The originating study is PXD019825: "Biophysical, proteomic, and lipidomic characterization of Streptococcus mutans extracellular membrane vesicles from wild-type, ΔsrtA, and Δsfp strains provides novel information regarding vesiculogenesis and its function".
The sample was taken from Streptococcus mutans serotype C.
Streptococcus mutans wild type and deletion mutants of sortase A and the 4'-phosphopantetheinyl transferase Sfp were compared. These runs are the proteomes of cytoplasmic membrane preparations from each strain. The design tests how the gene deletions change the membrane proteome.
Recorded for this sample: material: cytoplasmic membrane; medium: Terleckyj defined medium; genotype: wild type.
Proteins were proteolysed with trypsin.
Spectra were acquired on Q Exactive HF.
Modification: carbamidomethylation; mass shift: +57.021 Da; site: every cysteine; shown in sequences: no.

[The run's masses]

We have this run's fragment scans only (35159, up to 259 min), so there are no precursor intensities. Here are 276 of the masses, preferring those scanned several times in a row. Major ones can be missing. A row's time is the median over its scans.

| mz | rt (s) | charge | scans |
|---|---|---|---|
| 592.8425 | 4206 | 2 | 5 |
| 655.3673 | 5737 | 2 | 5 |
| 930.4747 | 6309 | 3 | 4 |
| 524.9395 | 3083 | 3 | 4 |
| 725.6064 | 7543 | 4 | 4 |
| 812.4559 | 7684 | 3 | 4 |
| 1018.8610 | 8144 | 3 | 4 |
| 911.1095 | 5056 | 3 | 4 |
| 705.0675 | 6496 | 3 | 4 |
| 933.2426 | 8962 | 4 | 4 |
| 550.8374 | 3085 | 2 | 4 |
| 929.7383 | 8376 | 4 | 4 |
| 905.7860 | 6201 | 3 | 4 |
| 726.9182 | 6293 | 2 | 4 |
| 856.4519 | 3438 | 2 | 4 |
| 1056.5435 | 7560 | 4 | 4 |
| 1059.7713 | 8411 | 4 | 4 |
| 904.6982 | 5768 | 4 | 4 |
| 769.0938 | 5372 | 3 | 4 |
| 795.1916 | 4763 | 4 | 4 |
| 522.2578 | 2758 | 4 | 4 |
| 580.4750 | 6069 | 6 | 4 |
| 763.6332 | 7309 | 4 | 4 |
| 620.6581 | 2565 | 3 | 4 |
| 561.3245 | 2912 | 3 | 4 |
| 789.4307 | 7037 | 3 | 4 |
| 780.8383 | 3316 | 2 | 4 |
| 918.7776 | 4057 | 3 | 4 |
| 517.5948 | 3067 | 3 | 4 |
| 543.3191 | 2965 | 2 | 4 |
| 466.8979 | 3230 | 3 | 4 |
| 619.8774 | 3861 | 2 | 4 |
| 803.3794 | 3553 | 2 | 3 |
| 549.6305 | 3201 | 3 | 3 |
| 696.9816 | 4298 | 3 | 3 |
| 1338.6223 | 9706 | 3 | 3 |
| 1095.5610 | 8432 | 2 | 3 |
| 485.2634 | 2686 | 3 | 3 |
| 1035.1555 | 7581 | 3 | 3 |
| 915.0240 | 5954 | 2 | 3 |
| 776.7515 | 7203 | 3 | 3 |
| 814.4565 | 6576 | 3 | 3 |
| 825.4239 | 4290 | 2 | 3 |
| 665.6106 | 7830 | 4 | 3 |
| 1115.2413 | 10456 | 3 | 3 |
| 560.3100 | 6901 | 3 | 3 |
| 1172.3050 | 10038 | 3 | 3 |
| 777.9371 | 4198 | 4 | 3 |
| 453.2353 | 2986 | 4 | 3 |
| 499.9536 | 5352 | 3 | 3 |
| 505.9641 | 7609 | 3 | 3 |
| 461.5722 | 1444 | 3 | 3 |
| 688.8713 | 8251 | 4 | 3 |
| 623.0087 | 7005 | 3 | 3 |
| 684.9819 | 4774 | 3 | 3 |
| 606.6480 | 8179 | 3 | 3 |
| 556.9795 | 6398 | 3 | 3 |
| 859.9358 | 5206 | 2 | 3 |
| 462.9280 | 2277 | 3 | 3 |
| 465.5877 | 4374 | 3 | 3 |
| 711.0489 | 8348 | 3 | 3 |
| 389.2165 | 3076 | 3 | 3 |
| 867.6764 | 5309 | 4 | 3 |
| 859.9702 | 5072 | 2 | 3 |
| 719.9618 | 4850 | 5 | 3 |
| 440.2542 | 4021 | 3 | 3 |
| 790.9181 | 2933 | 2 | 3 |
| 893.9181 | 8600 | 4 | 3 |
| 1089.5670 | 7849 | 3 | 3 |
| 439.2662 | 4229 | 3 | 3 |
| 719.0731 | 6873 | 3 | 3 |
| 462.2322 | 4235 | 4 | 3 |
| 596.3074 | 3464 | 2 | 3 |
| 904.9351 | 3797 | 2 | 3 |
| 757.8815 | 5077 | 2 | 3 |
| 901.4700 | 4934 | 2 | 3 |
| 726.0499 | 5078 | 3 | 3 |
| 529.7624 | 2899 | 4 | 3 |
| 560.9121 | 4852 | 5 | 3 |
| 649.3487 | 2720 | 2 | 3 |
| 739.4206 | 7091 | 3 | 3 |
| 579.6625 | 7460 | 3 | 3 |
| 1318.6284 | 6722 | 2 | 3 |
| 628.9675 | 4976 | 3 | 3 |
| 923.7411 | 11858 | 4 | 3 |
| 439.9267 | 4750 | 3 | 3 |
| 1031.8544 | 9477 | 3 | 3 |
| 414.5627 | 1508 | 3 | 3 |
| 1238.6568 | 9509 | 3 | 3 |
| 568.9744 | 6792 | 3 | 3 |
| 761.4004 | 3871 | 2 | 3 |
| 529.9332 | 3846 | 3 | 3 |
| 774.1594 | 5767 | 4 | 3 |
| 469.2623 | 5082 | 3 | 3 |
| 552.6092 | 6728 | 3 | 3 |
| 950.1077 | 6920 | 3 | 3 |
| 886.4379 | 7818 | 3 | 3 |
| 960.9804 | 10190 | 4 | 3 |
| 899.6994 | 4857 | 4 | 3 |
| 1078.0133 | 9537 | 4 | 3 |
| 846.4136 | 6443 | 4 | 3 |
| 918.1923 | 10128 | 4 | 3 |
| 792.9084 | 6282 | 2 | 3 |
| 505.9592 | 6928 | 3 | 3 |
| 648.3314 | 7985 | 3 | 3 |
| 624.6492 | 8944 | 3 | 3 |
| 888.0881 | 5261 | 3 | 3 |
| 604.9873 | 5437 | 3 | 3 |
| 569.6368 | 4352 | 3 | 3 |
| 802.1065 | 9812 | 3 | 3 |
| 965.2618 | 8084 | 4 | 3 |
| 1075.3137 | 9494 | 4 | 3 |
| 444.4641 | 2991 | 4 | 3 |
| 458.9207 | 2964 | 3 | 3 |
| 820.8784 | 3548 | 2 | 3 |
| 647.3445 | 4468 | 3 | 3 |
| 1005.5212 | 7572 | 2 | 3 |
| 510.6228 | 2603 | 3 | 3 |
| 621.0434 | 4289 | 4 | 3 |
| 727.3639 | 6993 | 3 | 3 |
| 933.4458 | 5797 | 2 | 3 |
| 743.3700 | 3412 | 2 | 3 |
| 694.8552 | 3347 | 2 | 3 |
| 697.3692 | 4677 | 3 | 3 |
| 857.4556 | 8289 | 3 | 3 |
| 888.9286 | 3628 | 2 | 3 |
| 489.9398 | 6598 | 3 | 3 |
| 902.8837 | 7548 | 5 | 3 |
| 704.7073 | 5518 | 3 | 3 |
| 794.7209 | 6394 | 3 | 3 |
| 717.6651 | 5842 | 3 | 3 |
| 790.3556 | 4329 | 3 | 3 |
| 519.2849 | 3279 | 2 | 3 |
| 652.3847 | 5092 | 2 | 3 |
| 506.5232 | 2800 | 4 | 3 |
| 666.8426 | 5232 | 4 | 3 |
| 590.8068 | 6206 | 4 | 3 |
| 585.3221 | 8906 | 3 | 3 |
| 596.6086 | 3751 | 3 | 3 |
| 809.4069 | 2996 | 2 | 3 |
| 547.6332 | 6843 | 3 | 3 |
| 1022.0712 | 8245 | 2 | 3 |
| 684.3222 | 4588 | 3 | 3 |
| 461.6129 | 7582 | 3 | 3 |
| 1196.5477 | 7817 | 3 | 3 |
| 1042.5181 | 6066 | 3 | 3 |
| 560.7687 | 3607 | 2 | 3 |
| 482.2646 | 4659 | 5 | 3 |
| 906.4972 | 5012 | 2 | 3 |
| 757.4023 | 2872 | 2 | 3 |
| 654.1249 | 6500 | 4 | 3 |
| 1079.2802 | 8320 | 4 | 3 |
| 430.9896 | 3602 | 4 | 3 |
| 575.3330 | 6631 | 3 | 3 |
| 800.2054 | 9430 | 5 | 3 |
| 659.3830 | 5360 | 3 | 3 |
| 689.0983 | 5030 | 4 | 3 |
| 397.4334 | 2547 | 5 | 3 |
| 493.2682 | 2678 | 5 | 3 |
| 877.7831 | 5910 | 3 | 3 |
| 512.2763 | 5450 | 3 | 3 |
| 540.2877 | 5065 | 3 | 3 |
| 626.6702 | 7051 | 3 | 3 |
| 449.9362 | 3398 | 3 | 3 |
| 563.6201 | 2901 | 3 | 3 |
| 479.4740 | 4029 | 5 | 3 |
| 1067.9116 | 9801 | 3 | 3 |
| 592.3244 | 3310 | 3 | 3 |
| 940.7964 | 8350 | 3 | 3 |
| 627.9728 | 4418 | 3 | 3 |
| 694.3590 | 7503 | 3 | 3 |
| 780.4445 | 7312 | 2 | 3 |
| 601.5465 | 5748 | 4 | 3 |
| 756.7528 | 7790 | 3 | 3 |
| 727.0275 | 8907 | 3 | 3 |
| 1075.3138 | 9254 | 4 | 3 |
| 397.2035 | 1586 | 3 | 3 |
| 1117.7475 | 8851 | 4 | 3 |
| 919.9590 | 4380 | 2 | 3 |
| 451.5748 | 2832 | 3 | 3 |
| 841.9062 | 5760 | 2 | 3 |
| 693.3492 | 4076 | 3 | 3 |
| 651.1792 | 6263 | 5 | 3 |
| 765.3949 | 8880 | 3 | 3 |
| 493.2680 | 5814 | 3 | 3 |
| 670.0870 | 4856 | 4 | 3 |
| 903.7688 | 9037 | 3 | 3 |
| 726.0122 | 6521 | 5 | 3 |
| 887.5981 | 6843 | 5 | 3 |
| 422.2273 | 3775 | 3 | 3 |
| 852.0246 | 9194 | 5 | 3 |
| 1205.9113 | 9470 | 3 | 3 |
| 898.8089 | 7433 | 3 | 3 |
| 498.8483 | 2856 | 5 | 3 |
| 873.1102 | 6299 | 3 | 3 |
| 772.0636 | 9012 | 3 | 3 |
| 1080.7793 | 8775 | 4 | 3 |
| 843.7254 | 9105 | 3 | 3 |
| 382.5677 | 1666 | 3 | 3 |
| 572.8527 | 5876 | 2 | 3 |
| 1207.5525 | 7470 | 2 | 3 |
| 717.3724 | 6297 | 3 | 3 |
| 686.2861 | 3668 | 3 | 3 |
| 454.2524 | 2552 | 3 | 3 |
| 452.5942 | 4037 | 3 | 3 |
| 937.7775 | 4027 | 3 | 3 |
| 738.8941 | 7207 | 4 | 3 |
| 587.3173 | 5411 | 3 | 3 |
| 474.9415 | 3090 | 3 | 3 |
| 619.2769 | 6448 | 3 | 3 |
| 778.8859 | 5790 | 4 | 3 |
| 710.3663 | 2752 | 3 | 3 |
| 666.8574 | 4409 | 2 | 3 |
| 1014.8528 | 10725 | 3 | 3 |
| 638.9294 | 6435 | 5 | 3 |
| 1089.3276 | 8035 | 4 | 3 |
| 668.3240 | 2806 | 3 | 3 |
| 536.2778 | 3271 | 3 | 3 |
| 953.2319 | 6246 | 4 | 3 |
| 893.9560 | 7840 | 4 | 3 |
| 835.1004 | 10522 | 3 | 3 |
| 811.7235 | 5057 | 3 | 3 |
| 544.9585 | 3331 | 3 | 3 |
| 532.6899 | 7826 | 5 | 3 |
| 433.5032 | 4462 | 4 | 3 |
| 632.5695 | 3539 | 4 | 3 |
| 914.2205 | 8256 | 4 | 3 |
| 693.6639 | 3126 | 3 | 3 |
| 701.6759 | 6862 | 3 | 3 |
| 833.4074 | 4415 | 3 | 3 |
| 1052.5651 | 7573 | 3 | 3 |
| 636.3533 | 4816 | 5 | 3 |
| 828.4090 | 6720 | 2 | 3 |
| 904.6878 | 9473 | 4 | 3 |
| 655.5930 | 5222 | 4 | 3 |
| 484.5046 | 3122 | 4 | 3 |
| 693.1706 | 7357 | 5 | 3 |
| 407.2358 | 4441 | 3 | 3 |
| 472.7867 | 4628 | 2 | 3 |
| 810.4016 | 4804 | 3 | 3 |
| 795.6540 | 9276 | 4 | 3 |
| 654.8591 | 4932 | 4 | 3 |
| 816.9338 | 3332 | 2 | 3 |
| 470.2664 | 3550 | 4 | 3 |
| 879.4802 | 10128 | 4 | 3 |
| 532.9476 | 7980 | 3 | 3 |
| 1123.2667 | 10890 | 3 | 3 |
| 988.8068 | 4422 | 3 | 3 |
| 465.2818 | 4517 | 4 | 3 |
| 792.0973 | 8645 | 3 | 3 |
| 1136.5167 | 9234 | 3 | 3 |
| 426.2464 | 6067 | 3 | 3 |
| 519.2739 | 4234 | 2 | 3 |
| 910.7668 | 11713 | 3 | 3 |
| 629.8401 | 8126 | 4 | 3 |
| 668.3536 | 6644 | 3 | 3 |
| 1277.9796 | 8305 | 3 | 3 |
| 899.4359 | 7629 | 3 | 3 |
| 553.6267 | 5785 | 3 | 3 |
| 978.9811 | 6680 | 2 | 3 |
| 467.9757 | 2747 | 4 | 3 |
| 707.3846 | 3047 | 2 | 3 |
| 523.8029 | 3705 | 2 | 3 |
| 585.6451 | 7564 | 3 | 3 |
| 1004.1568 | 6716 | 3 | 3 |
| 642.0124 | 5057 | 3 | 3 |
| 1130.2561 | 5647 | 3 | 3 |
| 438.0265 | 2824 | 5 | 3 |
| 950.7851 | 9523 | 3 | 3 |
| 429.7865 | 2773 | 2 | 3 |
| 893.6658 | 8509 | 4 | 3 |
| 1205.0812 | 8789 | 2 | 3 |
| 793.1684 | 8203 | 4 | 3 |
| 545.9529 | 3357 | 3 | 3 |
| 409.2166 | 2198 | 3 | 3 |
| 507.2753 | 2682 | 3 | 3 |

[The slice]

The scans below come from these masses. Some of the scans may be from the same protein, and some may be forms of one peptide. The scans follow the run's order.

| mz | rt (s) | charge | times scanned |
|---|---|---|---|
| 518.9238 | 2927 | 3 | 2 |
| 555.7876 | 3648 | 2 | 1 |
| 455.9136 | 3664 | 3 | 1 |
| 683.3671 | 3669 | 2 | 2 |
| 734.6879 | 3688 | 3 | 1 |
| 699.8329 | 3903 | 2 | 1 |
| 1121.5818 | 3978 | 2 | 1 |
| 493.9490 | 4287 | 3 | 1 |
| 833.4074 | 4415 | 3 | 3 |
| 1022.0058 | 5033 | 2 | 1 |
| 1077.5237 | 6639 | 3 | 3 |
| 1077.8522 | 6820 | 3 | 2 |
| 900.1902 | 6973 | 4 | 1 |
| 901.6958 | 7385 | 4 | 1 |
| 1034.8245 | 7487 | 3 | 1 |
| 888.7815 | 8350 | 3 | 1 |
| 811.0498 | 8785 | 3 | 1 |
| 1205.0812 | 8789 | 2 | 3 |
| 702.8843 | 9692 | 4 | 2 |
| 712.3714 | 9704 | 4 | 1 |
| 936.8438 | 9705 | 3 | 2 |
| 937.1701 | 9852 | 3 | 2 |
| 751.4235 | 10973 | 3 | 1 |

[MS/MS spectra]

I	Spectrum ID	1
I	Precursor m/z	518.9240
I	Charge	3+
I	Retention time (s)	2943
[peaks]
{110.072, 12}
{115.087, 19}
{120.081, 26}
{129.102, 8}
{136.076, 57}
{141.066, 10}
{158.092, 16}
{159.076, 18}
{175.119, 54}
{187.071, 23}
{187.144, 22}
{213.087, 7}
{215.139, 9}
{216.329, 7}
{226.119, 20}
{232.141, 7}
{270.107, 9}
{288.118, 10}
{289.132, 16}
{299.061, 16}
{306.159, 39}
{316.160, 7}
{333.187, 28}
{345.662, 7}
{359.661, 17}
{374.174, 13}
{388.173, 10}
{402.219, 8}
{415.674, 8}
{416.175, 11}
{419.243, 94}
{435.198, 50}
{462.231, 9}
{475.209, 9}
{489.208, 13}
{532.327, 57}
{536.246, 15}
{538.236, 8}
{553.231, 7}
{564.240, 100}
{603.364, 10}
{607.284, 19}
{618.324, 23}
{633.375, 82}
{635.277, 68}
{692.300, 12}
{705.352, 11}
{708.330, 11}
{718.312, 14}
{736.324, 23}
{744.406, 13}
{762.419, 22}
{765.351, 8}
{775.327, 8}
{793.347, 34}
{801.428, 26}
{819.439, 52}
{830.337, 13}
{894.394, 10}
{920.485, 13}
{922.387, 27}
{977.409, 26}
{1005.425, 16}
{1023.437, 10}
Rank 1: RYDEATGETLLMR
Confidence in the match: very strong
Source protein: Aspartyl/glutamyl-tRNA(Asn/Gln) amidotransferase subunit B (gatB, Q8DSG6)
Fragment assignments: 136.076: imm Y, 141.066: int(TG-H2O), 158.092: y1-NH3, 159.076: int(TG), 175.119: y1, 187.071: int(GE), 187.144: int(TL-CO), 215.139: int(TL), 270.107: int(TGE-H2O), 288.118: int(TGE), 289.132: y2-NH3, 306.159: y2, 359.661: b6-H2O++, 388.173: b7-H2O++, 402.219: y3-NH3, 419.243: y3, 435.198: b3, 532.327: y4, 536.246: a4, 564.240: b4, 607.284: a5, 633.375: y5, 635.277: b5, 708.330: a6, 718.312: b6-H2O, 736.324: b6, 744.406: y6-H2O, 762.419: y6, 765.351: a7, 793.347: b7, 801.428: y7-H2O, 819.439: y7, 894.394: a8, 920.485: y8, 922.387: b8, 1005.425: b9-H2O, 1023.437: b9

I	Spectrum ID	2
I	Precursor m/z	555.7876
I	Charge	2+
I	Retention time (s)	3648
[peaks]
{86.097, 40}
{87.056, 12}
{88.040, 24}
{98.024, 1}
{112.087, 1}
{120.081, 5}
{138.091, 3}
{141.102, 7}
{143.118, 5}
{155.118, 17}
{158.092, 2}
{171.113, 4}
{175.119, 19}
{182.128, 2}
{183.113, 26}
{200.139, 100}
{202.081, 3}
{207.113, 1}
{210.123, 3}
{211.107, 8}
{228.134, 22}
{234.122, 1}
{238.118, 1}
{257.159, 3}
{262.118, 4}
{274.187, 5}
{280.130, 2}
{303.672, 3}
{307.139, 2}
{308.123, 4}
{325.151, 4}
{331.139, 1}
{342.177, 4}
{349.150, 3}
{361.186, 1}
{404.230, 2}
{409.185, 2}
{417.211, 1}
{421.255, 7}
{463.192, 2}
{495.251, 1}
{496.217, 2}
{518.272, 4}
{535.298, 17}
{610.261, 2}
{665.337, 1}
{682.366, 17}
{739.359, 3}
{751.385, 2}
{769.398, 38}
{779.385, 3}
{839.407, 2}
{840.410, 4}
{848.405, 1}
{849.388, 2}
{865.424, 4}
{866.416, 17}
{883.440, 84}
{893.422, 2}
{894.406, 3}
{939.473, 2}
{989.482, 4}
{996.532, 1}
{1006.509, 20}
Rank 1: NLNSFNFVR
Confidence in the match: very strong
Source protein: Aspartyl/glutamyl-tRNA(Asn/Gln) amidotransferase subunit B (gatB, Q8DSG6)
Fragment assignments: 86.097: imm L/I, 87.056: a1, 112.087: imm R-NH3, 120.081: imm F, 158.092: y1-NH3, 175.119: y1, 200.139: a2, 202.081: int(NS), 210.123: b2-H2O, 211.107: b2-NH3, 228.134: b2, 234.122: int(FN-CO), 257.159: y2-NH3, 262.118: int(FN), 274.187: y2, 325.151: b3-NH3, 331.139: int(NSF-H2O), 342.177: b3, 349.150: int(NSF), 361.186: int(NFV), 404.230: y3-NH3, 409.185: int(FNF), 421.255: y3, 463.192: int(NSFN), 496.217: int(SFNF), 518.272: y4-NH3, 535.298: y4, 665.337: y5-NH3, 682.366: y5, 751.385: y6-H2O, 769.398: y6, 865.424: y7-H2O, 866.416: y7-NH3, 883.440: y7, 996.532: y8

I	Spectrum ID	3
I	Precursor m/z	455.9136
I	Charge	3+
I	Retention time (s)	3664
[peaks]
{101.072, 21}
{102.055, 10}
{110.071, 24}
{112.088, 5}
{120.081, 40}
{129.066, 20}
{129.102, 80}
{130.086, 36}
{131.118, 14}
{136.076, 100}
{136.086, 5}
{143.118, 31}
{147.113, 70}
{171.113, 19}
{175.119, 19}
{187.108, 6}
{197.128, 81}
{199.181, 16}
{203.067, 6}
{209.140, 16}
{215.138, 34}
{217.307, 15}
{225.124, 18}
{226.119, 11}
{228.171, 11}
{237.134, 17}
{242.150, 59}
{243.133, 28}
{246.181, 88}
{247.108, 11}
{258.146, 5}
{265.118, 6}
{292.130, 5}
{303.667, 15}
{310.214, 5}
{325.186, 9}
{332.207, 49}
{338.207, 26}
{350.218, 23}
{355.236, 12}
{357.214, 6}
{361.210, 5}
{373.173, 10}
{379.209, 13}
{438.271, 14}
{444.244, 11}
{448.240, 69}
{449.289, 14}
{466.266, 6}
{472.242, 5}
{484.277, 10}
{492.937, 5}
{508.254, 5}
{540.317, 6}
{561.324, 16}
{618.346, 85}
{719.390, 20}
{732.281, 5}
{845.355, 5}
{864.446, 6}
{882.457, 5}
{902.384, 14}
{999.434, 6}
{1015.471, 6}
Rank 1: EIIQYTGISDVK
Confidence in the match: very strong
Source protein: Aspartyl/glutamyl-tRNA(Asn/Gln) amidotransferase subunit B (gatB, Q8DSG6)
Fragment assignments: 101.072: imm Q, 102.055: a1, 129.102: y1-H2O, 130.086: y1-NH3, 136.076: imm Y, 143.118: int(GI-CO), 147.113: y1, 171.113: int(GI), 203.067: int(SD), 215.138: a2, 225.124: b2-H2O, 228.171: y2-H2O, 242.150: int(IQ), 243.133: b2, 246.181: y2, 247.108: int(YT-H2O), 258.146: int(GIS), 265.118: int(YT), 292.130: int(QY), 338.207: b3-H2O, 355.236: int(IIQ), 361.210: y3, 373.173: int(GISD), 448.240: y4, 466.266: b4-H2O, 484.277: b4, 561.324: y5, 618.346: y6, 719.390: y7, 864.446: y8-H2O, 882.457: y8

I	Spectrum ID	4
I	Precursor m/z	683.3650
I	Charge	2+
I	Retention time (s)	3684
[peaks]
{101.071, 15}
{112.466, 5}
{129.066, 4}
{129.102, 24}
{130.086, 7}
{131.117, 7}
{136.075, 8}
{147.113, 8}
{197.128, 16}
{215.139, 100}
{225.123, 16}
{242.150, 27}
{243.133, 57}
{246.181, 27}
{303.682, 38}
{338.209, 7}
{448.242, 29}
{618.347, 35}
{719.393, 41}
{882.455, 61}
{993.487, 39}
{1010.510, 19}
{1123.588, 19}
The same neutral mass as scan 3, at another charge and at about the same time. Shared peaks include scan 3's b2, y1, y2, y4, y6, y7 and y8.
Rank 1: EIIQYTGISDVK
Confidence in the match: very strong
Source protein: Aspartyl/glutamyl-tRNA(Asn/Gln) amidotransferase subunit B (gatB, Q8DSG6)
Fragment assignments: 101.071: imm Q, 129.102: y1-H2O, 130.086: y1-NH3, 136.075: imm Y, 147.113: y1, 215.139: a2, 225.123: b2-H2O, 242.150: int(IQ), 243.133: b2, 246.181: y2, 338.209: b3-H2O, 448.242: y4, 618.347: y6, 719.393: y7, 882.455: y8, 993.487: y9-NH3, 1010.510: y9, 1123.588: y10

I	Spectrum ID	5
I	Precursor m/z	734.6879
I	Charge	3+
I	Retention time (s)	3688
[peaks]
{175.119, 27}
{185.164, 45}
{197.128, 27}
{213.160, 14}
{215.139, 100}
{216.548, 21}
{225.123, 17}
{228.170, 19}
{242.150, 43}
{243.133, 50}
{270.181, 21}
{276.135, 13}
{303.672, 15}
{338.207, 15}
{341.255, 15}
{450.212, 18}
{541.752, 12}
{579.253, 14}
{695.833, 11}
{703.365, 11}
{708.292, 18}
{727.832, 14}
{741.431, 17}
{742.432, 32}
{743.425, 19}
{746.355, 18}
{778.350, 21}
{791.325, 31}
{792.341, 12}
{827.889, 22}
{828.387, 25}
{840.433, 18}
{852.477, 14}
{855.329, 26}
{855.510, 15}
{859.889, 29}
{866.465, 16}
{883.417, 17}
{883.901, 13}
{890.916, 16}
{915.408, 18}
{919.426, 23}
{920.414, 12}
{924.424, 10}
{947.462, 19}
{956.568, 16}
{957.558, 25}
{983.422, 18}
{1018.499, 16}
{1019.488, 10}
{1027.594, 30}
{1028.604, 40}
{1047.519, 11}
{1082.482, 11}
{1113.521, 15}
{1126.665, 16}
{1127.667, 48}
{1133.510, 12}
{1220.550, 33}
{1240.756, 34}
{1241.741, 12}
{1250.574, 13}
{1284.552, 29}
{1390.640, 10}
Relative to scan 3, the neutral mass is about 836.32 Da heavier. Recurring here: scan 3's b2. Shifted by that mass: scan 3's y1 to 983.422 (y8 here), y2 to 1082.482 (y9 here), y4 to 1284.552 (y11 here).
Rank 1: EIIQYTGISDVKM[Oxidation]EEGSMR
Confidence in the match: very strong
Source protein: Aspartyl/glutamyl-tRNA(Asn/Gln) amidotransferase subunit B (gatB, Q8DSG6)
Fragment assignments: 175.119: y1, 215.139: a2, 225.123: b2-H2O, 243.133: b2, 338.207: b3-H2O, 450.212: y4, 541.752: y9++, 579.253: y5, 695.833: y13-CH4SO++, 708.292: y6, 727.832: y13++, 746.355: y14-CH4SO++, 778.350: y14++, 827.889: y15-CH4SO++, 828.387: y15-CH4SO++ 13C, 855.329: y7, 859.889: y15++, 915.408: y16-NH3++, 919.426: y8-CH4SO, 983.422: y8, 1018.499: y9-CH4SO, 1082.482: y9, 1220.550: y11-CH4SO, 1284.552: y11

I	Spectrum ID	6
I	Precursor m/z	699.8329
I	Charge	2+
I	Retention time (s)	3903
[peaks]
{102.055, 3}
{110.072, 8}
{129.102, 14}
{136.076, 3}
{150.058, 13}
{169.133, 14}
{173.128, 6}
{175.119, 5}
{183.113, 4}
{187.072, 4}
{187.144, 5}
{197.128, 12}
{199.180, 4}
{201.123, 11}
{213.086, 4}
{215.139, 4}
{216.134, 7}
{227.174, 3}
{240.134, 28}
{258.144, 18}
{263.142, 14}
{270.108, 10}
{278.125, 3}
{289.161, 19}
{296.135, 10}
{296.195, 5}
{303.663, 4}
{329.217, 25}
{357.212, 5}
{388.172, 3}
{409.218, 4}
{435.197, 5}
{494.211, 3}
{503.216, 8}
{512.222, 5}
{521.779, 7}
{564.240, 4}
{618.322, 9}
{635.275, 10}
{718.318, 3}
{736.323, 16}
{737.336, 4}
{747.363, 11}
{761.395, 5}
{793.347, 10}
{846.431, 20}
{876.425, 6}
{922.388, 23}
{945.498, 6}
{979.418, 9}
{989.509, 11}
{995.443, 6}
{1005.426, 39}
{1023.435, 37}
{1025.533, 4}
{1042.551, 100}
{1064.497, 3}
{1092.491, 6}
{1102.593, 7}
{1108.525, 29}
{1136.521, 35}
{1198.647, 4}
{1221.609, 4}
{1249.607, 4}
Compared with scan 1, this peptide measures about 156.10 Da lighter. The peaks in common include scan 1's b3, b4, b5, b6, b7, b8 and b9. Moved by the same mass: scan 1's y2 to 150.058 (y1 here), y3 to 263.142 (y2 here).
Rank 1: RYDEATGETLLM
Confidence in the match: very strong
Source protein: Aspartyl/glutamyl-tRNA(Asn/Gln) amidotransferase subunit B (gatB, Q8DSG6)
Fragment assignments: 102.055: imm E, 136.076: imm Y, 150.058: y1, 263.142: y2, 388.172: b7-H2O++, 435.197: b3, 503.216: b9-H2O++, 512.222: b9++, 564.240: b4, 635.275: b5, 718.318: b6-H2O, 736.323: b6, 793.347: b7, 922.388: b8, 995.443: a9, 1005.426: b9-H2O, 1023.435: b9, 1108.525: a10, 1136.521: b10, 1221.609: a11, 1249.607: b11

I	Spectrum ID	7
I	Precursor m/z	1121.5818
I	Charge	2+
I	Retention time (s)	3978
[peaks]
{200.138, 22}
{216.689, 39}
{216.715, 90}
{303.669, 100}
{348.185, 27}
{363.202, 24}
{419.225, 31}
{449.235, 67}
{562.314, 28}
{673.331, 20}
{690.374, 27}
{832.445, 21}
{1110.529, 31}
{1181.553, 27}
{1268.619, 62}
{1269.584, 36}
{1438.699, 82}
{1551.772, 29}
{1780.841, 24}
Rank 1: AKYVNDLGLSAYDAAQLTNSK
Confidence in the match: strong
Source protein: a variant or close relative of Aspartyl/glutamyl-tRNA(Asn/Gln) amidotransferase subunit B (gatB, Q8DSG6)
Fragment assignments: 200.138: b2, 348.185: y3, 363.202: b3, 449.235: y4, 562.314: y5, 673.331: b6-H2O, 690.374: y6, 832.445: y8, 1110.529: y10, 1181.553: y11, 1268.619: y12, 1438.699: y14, 1551.772: y15, 1780.841: y17

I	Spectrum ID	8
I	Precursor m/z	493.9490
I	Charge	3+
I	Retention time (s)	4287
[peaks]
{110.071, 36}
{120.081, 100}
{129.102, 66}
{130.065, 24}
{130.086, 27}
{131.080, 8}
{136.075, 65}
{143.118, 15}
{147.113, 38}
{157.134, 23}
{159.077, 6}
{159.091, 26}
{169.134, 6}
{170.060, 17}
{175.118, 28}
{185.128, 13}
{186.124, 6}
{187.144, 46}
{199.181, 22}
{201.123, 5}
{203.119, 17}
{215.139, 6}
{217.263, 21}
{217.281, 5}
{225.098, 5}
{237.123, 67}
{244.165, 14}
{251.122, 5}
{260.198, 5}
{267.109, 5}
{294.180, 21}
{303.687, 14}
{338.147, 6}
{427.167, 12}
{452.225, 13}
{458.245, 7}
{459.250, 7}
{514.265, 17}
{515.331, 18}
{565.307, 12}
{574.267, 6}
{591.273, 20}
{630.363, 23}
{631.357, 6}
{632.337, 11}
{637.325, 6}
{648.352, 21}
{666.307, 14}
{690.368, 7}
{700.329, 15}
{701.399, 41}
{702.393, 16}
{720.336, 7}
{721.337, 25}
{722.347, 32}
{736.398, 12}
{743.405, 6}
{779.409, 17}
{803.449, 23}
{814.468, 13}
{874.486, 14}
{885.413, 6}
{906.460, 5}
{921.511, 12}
Rank 1: HSGLGLTIADNIIR
Confidence in the match: very strong
Source protein: histidine kinase (SMU_660, Q8DV48)
Fragment assignments: 110.071: imm H, 175.118: y1, 225.098: b2, 452.225: b5, 515.331: y4, 565.307: b6, 630.363: y5, 648.352: b7-H2O, 701.399: y6, 814.468: y7

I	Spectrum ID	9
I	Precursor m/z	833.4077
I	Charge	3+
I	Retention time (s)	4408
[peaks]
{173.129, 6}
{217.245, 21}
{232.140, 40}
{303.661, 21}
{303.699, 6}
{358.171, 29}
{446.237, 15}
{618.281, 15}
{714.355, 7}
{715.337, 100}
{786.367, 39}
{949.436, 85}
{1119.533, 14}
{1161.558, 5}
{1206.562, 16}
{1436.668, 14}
Rank 1: EVCIVNYRLEAHYSVAWM[Oxidation]NK
Confidence in the match: weak
Source protein: histidine kinase (SMU_660, Q8DV48), if the peptide is right
Fragment assignments: 715.337: b6, 949.436: y15++, 1119.533: b18++

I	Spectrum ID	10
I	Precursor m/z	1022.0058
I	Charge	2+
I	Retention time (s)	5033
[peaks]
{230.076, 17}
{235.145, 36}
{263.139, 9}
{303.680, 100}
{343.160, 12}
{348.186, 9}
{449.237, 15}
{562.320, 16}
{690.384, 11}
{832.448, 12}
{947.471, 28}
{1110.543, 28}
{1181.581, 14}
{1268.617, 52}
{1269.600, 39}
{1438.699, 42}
Relative to scan 7, the neutral mass is about 199.15 Da lighter. Recurring here: scan 7's y3, y4, y5, y6, y8, y10, y12 and y14.
Rank 1: YVNDLGLSAYDAAQLTNSK
Confidence in the match: very strong
Source protein: a variant or close relative of Aspartyl/glutamyl-tRNA(Asn/Gln) amidotransferase subunit B (gatB, Q8DSG6)
Fragment assignments: 230.076: int(ND), 235.145: a2, 263.139: b2, 343.160: int(NDL), 348.186: y3, 449.237: y4, 562.320: y5, 690.384: y6, 832.448: y8, 947.471: y9, 1110.543: y10, 1181.581: y11, 1268.617: y12, 1438.699: y14

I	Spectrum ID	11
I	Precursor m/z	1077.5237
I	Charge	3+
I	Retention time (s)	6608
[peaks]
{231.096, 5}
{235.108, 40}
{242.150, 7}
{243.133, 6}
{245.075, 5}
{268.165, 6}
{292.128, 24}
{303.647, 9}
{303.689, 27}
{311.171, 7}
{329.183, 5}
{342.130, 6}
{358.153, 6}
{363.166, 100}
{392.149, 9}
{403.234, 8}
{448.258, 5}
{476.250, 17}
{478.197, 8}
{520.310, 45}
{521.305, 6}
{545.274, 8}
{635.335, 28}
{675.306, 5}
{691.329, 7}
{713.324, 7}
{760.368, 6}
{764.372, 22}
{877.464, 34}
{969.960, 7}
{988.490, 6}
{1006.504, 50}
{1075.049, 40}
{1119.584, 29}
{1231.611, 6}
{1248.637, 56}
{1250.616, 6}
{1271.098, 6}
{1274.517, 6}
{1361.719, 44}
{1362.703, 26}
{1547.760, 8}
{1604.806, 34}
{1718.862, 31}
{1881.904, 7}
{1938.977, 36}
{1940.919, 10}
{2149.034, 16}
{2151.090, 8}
Rank 1: AYQISQFDEPIGYNGWIEIELEDGSTKK
Confidence in the match: very strong
Source protein: Aspartyl/glutamyl-tRNA(Asn/Gln) amidotransferase subunit B (gatB, Q8DSG6)
Fragment assignments: 235.108: b2, 242.150: int(QI), 243.133: int(IE), 245.075: int(DE), 268.165: int(PIG), 292.128: int(YQ), 311.171: int(QIS-H2O), 329.183: int(QIS), 342.130: int(DEP), 358.153: int(NGW), 363.166: b3, 448.258: a4, 476.250: b4, 478.197: int(SQFD), 520.310: y5, 545.274: b5-H2O, 635.335: y6, 691.329: b6, 764.372: y7, 877.464: y8, 969.960: y17++, 988.490: y9-H2O, 1006.504: y9, 1075.049: y19++, 1119.584: y10, 1231.611: y11-NH3, 1248.637: y11, 1361.719: y12, 1604.806: y14, 1718.862: y15, 1881.904: y16, 1938.977: y17

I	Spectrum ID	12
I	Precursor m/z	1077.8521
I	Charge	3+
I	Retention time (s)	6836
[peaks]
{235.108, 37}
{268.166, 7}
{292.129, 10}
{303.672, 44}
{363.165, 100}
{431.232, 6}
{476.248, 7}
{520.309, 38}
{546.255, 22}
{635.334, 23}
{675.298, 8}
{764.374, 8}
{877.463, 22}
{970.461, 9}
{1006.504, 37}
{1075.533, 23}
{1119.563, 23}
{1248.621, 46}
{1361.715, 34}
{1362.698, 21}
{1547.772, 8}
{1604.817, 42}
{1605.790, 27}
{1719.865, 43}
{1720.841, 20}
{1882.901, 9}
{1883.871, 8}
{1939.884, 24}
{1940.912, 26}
Against scan 11, this peptide measures about 0.99 Da heavier. Recurring here: that scan's y5, y6, y7, y8, y9, y11, y12 and y14. Shifted by that mass, divided by the ion's charge: that scan's y15 to 1719.865, y16 to 1882.901, y17++ to 970.461, y19++ to 1075.533.
Rank 1: AYQISQFDEPIGYN[Deamidated]GWIEIELEDGSTKK
Confidence in the match: strong
Source protein: Aspartyl/glutamyl-tRNA(Asn/Gln) amidotransferase subunit B (gatB, Q8DSG6)
Fragment assignments: 235.108: b2, 268.166: int(PIG), 292.129: int(YQ), 363.165: b3, 476.248: b4, 520.309: y5, 546.255: b5-NH3, 635.334: y6, 764.374: y7, 877.463: y8, 970.461: y17++, 1006.504: y9, 1075.533: y19++, 1248.621: y11, 1361.715: y12, 1547.772: y13, 1604.817: y14, 1719.865: y15, 1882.901: y16

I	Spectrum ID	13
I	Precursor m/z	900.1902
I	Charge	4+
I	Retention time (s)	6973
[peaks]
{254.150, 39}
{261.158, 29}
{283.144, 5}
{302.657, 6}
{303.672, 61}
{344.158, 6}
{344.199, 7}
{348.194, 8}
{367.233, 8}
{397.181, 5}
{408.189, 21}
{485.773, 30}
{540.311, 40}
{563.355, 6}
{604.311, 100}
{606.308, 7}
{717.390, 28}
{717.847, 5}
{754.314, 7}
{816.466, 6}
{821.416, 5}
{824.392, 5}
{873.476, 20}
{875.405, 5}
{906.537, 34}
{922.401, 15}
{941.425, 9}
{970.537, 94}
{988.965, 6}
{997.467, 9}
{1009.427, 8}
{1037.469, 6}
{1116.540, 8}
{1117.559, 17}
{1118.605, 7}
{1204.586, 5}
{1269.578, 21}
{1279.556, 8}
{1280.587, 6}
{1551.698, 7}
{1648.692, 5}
Rank 1: IFSPAPAHFGEDPNANTNIVDWSFPGVLPVM[Oxidation]NK
Confidence in the match: strong
Source protein: Aspartyl/glutamyl-tRNA(Asn/Gln) amidotransferase subunit B (gatB, Q8DSG6)
Fragment assignments: 254.150: int(PGV), 261.158: b2, 302.657: y5++, 348.194: b3, 367.233: int(PGVL), 397.181: int(PNAN), 408.189: y3, 485.773: y9++, 540.311: y5-CH4SO, 563.355: int(PGVLPV), 604.311: y5, 717.390: y6, 816.466: y7, 821.416: b8, 824.392: b16-H2O++, 873.476: y8, 875.405: b17-NH3++, 906.537: y9-CH4SO, 970.537: y9, 988.965: b19-NH3++, 997.467: b19++, 1116.540: y20++, 1269.578: b12, 1551.698: b15

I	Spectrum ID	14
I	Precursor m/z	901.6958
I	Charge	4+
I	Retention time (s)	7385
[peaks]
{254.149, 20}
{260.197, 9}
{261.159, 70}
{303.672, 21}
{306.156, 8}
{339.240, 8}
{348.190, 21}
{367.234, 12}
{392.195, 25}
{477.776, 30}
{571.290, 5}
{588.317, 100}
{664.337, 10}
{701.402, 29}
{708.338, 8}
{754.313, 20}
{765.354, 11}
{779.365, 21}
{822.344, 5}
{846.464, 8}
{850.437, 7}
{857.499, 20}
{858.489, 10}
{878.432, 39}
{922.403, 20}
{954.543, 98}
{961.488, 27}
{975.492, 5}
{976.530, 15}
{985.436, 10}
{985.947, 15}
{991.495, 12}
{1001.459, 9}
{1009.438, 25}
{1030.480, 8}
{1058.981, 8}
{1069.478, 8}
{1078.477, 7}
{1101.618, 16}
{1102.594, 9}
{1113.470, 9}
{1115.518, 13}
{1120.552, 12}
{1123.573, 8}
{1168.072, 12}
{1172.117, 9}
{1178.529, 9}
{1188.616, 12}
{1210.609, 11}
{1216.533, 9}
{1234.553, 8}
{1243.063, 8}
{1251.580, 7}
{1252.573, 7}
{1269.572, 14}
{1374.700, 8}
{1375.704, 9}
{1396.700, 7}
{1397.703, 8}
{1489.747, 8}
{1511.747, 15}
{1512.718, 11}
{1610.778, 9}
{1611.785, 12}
Rank 1: IFSPAPAHFGEDPNANTNIVDWSFPGVLPVMNK, carrying a sodium ion in place of a proton (+21.982 Da) at an undetermined site
Confidence in the match: weak
Source protein: Aspartyl/glutamyl-tRNA(Asn/Gln) amidotransferase subunit B (gatB, Q8DSG6), if the peptide is right
Fragment assignments: 254.149: int(PGV), 261.159: b2, 306.156: int(PAH), 348.190: b3, 367.234: int(PGVL), 392.195: y3, 477.776: y9++, 571.290: y5-NH3, 588.317: y5, 701.402: y6, 857.499: y8, 954.543: y9, 961.488: y17-NH3++, 1101.618: y10, 1115.518: b21++, 1168.072: y21++, 1243.063: b23-H2O++, 1251.580: b12-H2O, 1252.573: b12-H2O 13C, 1269.572: b12, 1374.700: y12, 1375.704: y12 13C, 1511.747: y13, 1610.778: y14, 1611.785: y14 13C

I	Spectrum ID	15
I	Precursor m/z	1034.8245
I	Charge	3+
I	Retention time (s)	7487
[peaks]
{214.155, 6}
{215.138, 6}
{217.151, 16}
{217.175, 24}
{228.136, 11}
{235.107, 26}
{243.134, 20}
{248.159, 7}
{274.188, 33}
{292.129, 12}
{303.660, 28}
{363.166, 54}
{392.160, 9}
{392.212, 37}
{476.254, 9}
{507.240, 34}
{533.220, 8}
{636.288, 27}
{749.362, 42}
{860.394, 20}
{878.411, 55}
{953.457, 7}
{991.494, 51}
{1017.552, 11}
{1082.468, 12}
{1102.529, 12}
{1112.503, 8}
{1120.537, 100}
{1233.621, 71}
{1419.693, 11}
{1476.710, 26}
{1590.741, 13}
Compared with scan 11, this peptide measures about 128.10 Da lighter. Recurring here: scan 11's b2, b3 and b4. Shifted by that mass: scan 11's y5 to 392.212 (y4 here), y6 to 507.240 (y5 here), y7 to 636.288 (y6 here), y8 to 749.362 (y7 here), y9 to 878.411 (y8 here).
Rank 1: AYQISQFDEPIGYNGWIEIELEDGSTK
Confidence in the match: very strong
Source protein: Aspartyl/glutamyl-tRNA(Asn/Gln) amidotransferase subunit B (gatB, Q8DSG6)
Fragment assignments: 215.138: int(IE-CO), 235.107: b2, 243.134: int(IE), 248.159: y2, 292.129: int(YQ), 363.166: b3, 392.212: y4, 476.254: b4, 507.240: y5, 636.288: y6, 749.362: y7, 860.394: y8-H2O, 878.411: y8, 953.457: y17-H2O++, 991.494: y9, 1082.468: b9, 1102.529: y10-H2O, 1120.537: y10, 1233.621: y11, 1419.693: y12, 1476.710: y13, 1590.741: y14

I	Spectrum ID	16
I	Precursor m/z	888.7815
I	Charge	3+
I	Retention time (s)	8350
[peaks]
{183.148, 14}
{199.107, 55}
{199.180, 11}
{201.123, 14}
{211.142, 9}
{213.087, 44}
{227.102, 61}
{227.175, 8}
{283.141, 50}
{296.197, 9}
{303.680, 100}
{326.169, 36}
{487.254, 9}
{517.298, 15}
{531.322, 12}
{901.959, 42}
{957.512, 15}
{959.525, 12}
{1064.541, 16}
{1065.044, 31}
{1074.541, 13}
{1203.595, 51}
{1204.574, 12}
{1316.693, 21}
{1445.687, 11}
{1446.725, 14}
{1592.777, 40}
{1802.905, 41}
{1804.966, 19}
Rank 1: YFPEPDLPIFEIEDEWIEKVR
Confidence in the match: strong
Source protein: Aspartyl/glutamyl-tRNA(Asn/Gln) amidotransferase subunit B (gatB, Q8DSG6)
Fragment assignments: 283.141: a2, 326.169: int(PDL), 531.322: y4, 901.959: y14++, 959.525: y7, 1064.541: y17++, 1065.044: y17++ 13C, 1074.541: y8, 1203.595: y9, 1316.693: y10, 1445.687: y11, 1592.777: y12, 1802.905: y14

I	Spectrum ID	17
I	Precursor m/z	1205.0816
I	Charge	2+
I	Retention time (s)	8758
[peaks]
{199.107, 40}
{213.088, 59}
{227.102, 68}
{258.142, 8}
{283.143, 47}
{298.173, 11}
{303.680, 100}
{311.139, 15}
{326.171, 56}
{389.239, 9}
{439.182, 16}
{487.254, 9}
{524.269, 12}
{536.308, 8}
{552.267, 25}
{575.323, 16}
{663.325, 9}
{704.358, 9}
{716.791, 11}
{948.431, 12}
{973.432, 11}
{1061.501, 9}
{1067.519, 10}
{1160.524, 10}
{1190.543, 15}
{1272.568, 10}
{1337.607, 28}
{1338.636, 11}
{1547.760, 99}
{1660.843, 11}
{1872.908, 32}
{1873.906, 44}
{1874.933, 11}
Relative to scan 16, this peptide measures about 255.17 Da lighter. Shifted by that mass: that scan's y7 to 704.358 (y5 here), y9 to 948.431 (y7 here), y10 to 1061.501 (y8 here), y12 to 1337.607 (y10 here), y14 to 1547.760 (y12 here).
Rank 1: YFPEPDLPIFEIEDEWIEK
Confidence in the match: very strong
Source protein: Aspartyl/glutamyl-tRNA(Asn/Gln) amidotransferase subunit B (gatB, Q8DSG6)
Fragment assignments: 258.142: y2-H2O, 283.143: a2, 311.139: b2, 326.171: int(PDL), 389.239: y3, 439.182: int(PEPD), 487.254: int(PIFE), 536.308: int(PDLPI), 552.267: int(PEPDL), 575.323: y4, 704.358: y5, 948.431: y7, 1061.501: y8, 1190.543: y9, 1337.607: y10, 1547.760: y12, 1660.843: y13, 1872.908: y15, 1873.906: y15 13C

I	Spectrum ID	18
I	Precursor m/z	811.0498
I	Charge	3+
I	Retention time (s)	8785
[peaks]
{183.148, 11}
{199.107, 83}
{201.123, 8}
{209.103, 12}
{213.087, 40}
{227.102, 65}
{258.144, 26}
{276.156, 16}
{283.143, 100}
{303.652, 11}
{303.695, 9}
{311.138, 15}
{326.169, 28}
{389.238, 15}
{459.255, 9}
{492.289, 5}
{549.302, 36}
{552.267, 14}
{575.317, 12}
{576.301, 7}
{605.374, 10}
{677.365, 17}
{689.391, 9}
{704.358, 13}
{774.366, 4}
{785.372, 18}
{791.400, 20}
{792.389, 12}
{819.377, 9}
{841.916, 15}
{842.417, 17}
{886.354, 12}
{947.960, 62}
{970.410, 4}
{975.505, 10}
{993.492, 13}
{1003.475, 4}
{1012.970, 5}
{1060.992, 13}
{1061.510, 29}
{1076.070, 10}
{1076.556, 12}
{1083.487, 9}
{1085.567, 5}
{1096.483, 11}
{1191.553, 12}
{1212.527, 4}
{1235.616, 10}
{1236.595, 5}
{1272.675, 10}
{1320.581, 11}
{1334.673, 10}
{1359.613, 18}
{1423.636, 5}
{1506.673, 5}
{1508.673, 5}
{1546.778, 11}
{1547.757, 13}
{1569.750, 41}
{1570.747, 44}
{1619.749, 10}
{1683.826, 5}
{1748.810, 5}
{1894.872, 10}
Against scan 17, this peptide measures about 21.98 Da heavier. Recurring here: scan 17's b2, y3, y4 and y5. Moved by the same mass: scan 17's y7 to 970.410, y8 to 1083.487, y9 to 1212.527, y10 to 1359.613, y12 to 1569.750.
Rank 1: YFPEPDLPIFEIEDEWIEK and a sodium ion in place of a proton (+21.982 Da), position not fixed by the fragments
Confidence in the match: strong
Source protein: Aspartyl/glutamyl-tRNA(Asn/Gln) amidotransferase subunit B (gatB, Q8DSG6)
Fragment assignments: 258.144: y2-H2O, 276.156: y2, 283.143: a2, 311.138: b2, 326.169: int(PDL), 389.238: y3, 552.267: int(PEPDL), 575.317: y4, 704.358: y5, 785.372: y12++, 819.377: y6, 841.916: y13++, 842.417: y13++ 13C, 947.960: y15++, 970.410: y7, 1003.475: y16-H2O++, 1060.992: y17++, 1083.487: y8, 1212.527: y9, 1359.613: y10, 1569.750: y12, 1570.747: y12 13C, 1894.872: y15

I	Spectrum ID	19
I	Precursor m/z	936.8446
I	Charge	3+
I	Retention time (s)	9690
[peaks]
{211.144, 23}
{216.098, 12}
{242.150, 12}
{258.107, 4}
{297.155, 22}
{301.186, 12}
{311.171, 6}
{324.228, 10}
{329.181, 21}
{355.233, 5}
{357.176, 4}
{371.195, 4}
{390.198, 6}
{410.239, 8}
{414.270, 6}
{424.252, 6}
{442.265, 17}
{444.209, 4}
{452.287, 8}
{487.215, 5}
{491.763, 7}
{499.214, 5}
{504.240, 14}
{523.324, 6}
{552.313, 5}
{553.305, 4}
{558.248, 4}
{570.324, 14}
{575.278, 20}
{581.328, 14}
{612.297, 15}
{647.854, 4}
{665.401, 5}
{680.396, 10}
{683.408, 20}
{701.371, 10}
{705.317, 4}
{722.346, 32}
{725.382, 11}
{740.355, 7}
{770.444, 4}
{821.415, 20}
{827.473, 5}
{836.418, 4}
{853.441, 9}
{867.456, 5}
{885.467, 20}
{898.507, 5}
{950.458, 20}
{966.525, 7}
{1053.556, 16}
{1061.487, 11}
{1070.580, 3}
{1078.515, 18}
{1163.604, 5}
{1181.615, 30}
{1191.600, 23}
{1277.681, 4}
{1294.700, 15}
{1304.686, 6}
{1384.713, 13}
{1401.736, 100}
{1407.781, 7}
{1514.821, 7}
Rank 1: SAGLIQISDPAQLLPIIQEVFANNEK
Confidence in the match: very strong
Source protein: Aspartyl/glutamyl-tRNA(Asn/Gln) amidotransferase subunit B (gatB, Q8DSG6)
Fragment assignments: 211.144: int(LP), 216.098: b3, 242.150: int(IQ), 258.107: int(QE), 297.155: int(PAQ), 301.186: a4, 311.171: b4-H2O, 324.228: int(LLP), 329.181: b4, 355.233: int(LIQ), 357.176: int(QEV), 390.198: y3, 410.239: int(PAQL), 414.270: a5, 424.252: b5-H2O, 442.265: b5, 444.209: int(QISD), 452.287: int(QLLP), 487.215: y4-NH3, 504.240: y4, 523.324: int(PAQLL), 552.313: b6-H2O, 558.248: y5-NH3, 570.324: b6, 575.278: y5, 581.328: int(PIIQE), 665.401: b7-H2O, 680.396: int(PIIQEV), 683.408: b7, 701.371: y12++, 705.317: y6-NH3, 722.346: y6, 770.444: b8, 821.415: y7, 867.456: b9-H2O, 885.467: b9, 950.458: y8, 1053.556: b11, 1061.487: y9-NH3, 1078.515: y9, 1163.604: b12-H2O, 1181.615: b12, 1191.600: y10, 1277.681: b13-NH3, 1294.700: b13, 1304.686: y11, 1384.713: y12-NH3, 1401.736: y12, 1407.781: b14, 1514.821: y13

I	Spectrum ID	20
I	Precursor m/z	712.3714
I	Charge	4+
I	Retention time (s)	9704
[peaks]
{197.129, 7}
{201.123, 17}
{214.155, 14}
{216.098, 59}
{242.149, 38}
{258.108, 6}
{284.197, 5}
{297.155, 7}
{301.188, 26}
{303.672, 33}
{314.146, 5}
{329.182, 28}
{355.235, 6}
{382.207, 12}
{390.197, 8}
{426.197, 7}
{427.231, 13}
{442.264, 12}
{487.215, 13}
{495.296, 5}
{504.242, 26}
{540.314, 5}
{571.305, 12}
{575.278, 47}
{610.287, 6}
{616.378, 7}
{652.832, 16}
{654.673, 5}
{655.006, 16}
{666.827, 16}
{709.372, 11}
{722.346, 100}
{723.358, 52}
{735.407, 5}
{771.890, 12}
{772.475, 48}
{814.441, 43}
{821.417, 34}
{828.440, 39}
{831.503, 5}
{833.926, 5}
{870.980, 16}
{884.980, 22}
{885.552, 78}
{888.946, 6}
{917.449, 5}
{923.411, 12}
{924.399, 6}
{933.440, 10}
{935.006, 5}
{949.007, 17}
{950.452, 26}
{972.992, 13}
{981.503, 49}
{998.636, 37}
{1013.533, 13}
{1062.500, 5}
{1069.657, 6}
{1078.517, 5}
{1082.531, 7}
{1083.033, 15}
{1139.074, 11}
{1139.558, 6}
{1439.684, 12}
Relative to scan 19, the neutral mass is about 37.94 Da heavier. Recurring here: scan 19's b5, y3, y4, y5, y6, y7, y8 and y9. Moved by the same mass: scan 19's b9 to 923.411.
Rank 1: SAGLIQISDPAQLLPIIQEVFANNEK + a calcium ion in place of two protons (+37.947 Da) (site open)
Confidence in the match: strong
Source protein: Aspartyl/glutamyl-tRNA(Asn/Gln) amidotransferase subunit B (gatB, Q8DSG6)
Fragment assignments: 216.098: b3, 242.149: int(AGL), 284.197: int(GLI), 297.155: int(PAQ), 301.188: a4, 329.182: b4, 355.235: int(LIQ), 390.197: y3, 442.264: b5, 487.215: y4-NH3, 504.242: y4, 575.278: y5, 722.346: y6, 821.417: y7, 923.411: b9, 933.440: y8-NH3, 950.452: y8, 1078.517: y9, 1082.531: y19++, 1083.033: y19++ 13C, 1139.074: y20++

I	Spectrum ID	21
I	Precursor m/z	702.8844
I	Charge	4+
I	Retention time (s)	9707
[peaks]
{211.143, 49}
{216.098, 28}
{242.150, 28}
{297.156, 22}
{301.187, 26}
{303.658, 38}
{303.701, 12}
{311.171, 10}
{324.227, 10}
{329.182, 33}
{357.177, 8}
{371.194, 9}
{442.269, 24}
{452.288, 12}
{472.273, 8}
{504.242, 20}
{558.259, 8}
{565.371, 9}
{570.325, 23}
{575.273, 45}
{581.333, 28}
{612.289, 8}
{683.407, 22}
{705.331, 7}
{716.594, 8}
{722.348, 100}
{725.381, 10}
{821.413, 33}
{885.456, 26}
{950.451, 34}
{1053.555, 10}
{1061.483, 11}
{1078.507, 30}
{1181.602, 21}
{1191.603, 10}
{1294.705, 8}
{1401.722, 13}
The same neutral mass as scan 19, at another charge and at about the same time. The peaks in common include scan 19's y4, y5, y6, y7, y8, y9, y10 and y12.
Rank 1: SAGLIQISDPAQLLPIIQEVFANNEK
Confidence in the match: very strong
Source protein: Aspartyl/glutamyl-tRNA(Asn/Gln) amidotransferase subunit B (gatB, Q8DSG6)
Fragment assignments: 211.143: int(LP), 216.098: b3, 242.150: int(IQ), 297.156: int(PAQ), 301.187: a4, 311.171: b4-H2O, 324.227: int(LLP), 329.182: b4, 357.177: int(QEV), 371.194: int(IQE), 442.269: b5, 452.288: int(QLLP), 504.242: y4, 558.259: y5-NH3, 570.325: b6, 575.273: y5, 683.407: b7, 705.331: y6-NH3, 722.348: y6, 821.413: y7, 885.456: b9, 950.451: y8, 1053.555: b11, 1061.483: y9-NH3, 1078.507: y9, 1181.602: b12, 1191.603: y10, 1294.705: b13, 1401.722: y12

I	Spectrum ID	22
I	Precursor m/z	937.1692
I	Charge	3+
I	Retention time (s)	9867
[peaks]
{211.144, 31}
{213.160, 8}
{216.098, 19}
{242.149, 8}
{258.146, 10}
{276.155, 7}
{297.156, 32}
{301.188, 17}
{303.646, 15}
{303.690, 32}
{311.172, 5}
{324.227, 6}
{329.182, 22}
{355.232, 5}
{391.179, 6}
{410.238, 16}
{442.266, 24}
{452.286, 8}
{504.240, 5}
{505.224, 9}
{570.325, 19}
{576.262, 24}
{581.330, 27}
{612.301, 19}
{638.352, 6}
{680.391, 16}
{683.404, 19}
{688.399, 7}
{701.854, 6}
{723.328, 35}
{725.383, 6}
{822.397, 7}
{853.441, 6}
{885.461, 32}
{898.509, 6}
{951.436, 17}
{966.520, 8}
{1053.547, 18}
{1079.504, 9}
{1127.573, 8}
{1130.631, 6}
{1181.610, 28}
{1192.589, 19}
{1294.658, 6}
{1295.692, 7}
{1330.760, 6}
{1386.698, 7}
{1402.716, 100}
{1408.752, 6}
Relative to scan 19, this peptide measures about 0.97 Da heavier. Recurring here: that scan's b3, b4, b5, b6, b7, b9, b11 and b12. Shifted by that mass: scan 19's y3 to 391.179, y4 to 505.224, y5 to 576.262, y6 to 723.328, y7 to 822.397.
Rank 1: SAGLIQISDPAQLLPIIQEVFANN[Deamidated]EK
Confidence in the match: strong
Source protein: Aspartyl/glutamyl-tRNA(Asn/Gln) amidotransferase subunit B (gatB, Q8DSG6)
Fragment assignments: 211.144: int(LP), 216.098: b3, 242.149: int(IQ), 258.146: y2-H2O, 276.155: y2, 297.156: int(PAQ), 301.188: a4, 311.172: b4-H2O, 324.227: int(LLP), 329.182: b4, 355.232: int(LIQ), 391.179: y3, 410.238: int(PAQL), 442.266: b5, 452.286: int(QLLP), 504.240: int(QEVF), 505.224: y4, 570.325: b6, 576.262: y5, 581.330: int(PIIQE), 680.391: int(PIIQEV), 683.404: b7, 701.854: y12++, 723.328: y6, 822.397: y7, 885.461: b9, 951.436: y8, 1053.547: b11, 1079.504: y9, 1181.610: b12, 1192.589: y10, 1402.716: y12

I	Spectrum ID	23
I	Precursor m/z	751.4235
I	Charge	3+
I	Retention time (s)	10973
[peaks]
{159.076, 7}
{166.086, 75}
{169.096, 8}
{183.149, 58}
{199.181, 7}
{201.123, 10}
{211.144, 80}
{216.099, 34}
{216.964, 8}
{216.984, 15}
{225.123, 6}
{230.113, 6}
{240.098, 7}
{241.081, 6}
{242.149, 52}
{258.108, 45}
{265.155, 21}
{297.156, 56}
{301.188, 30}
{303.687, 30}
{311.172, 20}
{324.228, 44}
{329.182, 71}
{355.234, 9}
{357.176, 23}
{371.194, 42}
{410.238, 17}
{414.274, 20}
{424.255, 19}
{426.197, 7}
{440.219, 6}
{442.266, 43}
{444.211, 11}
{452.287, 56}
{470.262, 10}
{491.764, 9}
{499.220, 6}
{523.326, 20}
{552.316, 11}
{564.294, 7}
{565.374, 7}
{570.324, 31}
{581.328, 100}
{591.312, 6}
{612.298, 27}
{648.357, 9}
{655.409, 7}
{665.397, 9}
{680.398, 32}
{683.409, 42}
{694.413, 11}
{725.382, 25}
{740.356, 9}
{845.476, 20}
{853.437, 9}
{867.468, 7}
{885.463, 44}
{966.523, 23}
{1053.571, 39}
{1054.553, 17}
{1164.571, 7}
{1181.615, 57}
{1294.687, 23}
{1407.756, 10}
Relative to scan 21, the neutral mass is about 556.26 Da lighter. Recurring here: that scan's b3, b4, b5, b6, b7, b9 and b12. Moved by the same mass: scan 21's y6 to 166.086 (y1 here), y7 to 265.155 (y2 here), y12 to 845.476 (y7 here).
Rank 1: SAGLIQISDPAQLLPIIQEVF
Confidence in the match: very strong
Source protein: Aspartyl/glutamyl-tRNA(Asn/Gln) amidotransferase subunit B (gatB, Q8DSG6)
Fragment assignments: 159.076: b2, 166.086: y1, 216.099: b3, 242.149: int(AGL), 265.155: y2, 297.156: int(PAQ), 301.188: a4, 311.172: b4-H2O, 324.228: int(LLP), 329.182: b4, 355.234: int(LIQ), 357.176: int(QEV), 371.194: int(IQE), 410.238: int(PAQL), 414.274: a5, 424.255: b5-H2O, 442.266: b5, 444.211: int(QISD), 452.287: int(QLLP), 470.262: int(IQEV), 523.326: int(PAQLL), 552.316: b6-H2O, 570.324: b6, 581.328: int(PIIQE), 655.409: a7, 665.397: b7-H2O, 680.398: int(PIIQEV), 683.409: b7, 845.476: y7, 885.463: b9, 1181.615: b12

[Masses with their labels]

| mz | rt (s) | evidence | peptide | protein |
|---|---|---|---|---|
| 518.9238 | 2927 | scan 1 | RYDEATGETLLMR | gatB |
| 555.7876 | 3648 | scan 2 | NLNSFNFVR | gatB |
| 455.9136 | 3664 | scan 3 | EIIQYTGISDVK | gatB |
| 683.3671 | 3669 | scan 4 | EIIQYTGISDVK | gatB |
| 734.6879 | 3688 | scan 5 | EIIQYTGISDVKM[Oxidation]EEGSMR | gatB |
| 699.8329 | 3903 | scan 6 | RYDEATGETLLM | gatB |
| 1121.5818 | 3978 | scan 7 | AKYVNDLGLSAYDAAQLTNSK | a variant or close relative of gatB |
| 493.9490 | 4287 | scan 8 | HSGLGLTIADNIIR | histidine kinase (Q8DV48) |
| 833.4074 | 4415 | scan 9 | EVCIVNYRLEAHYSVAWM[Oxidation]NK (uncertain) | histidine kinase (Q8DV48), if the peptide is right |
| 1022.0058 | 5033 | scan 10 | YVNDLGLSAYDAAQLTNSK | a variant or close relative of gatB |
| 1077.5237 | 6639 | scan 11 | AYQISQFDEPIGYNGWIEIELEDGSTKK | gatB |
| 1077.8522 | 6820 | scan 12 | AYQISQFDEPIGYN[Deamidated]GWIEIELEDGSTKK | gatB |
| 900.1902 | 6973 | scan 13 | IFSPAPAHFGEDPNANTNIVDWSFPGVLPVM[Oxidation]NK | gatB |
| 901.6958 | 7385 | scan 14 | IFSPAPAHFGEDPNANTNIVDWSFPGVLPVMNK with a sodium ion in place of a proton (+21.982 Da); the site is not settled (only a guess) | gatB, if the peptide is right |
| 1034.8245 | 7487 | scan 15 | AYQISQFDEPIGYNGWIEIELEDGSTK | gatB |
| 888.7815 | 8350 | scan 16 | YFPEPDLPIFEIEDEWIEKVR | gatB |
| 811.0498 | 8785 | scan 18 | YFPEPDLPIFEIEDEWIEK plus a sodium ion in place of a proton (+21.982 Da), site not determined | gatB |
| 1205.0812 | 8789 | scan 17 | YFPEPDLPIFEIEDEWIEK | gatB |
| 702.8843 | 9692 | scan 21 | SAGLIQISDPAQLLPIIQEVFANNEK | gatB |
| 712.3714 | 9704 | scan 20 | SAGLIQISDPAQLLPIIQEVFANNEK and a calcium ion in place of two protons (+37.947 Da), position not fixed by the fragments | gatB |
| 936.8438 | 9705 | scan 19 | SAGLIQISDPAQLLPIIQEVFANNEK | gatB |
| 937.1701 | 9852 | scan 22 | SAGLIQISDPAQLLPIIQEVFANN[Deamidated]EK | gatB |
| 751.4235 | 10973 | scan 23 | SAGLIQISDPAQLLPIIQEVF | gatB |

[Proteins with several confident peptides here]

- Scans 1, 2, 3, 4, 5, 6, 7, 10, 11, 12, 13, 15, 16, 17, 18, 19, 20, 21, 22 and 23: 14 peptides of Aspartyl/glutamyl-tRNA(Asn/Gln) amidotransferase subunit B (gatB, Q8DSG6) or of its close relatives. Scan 14 may belong here too.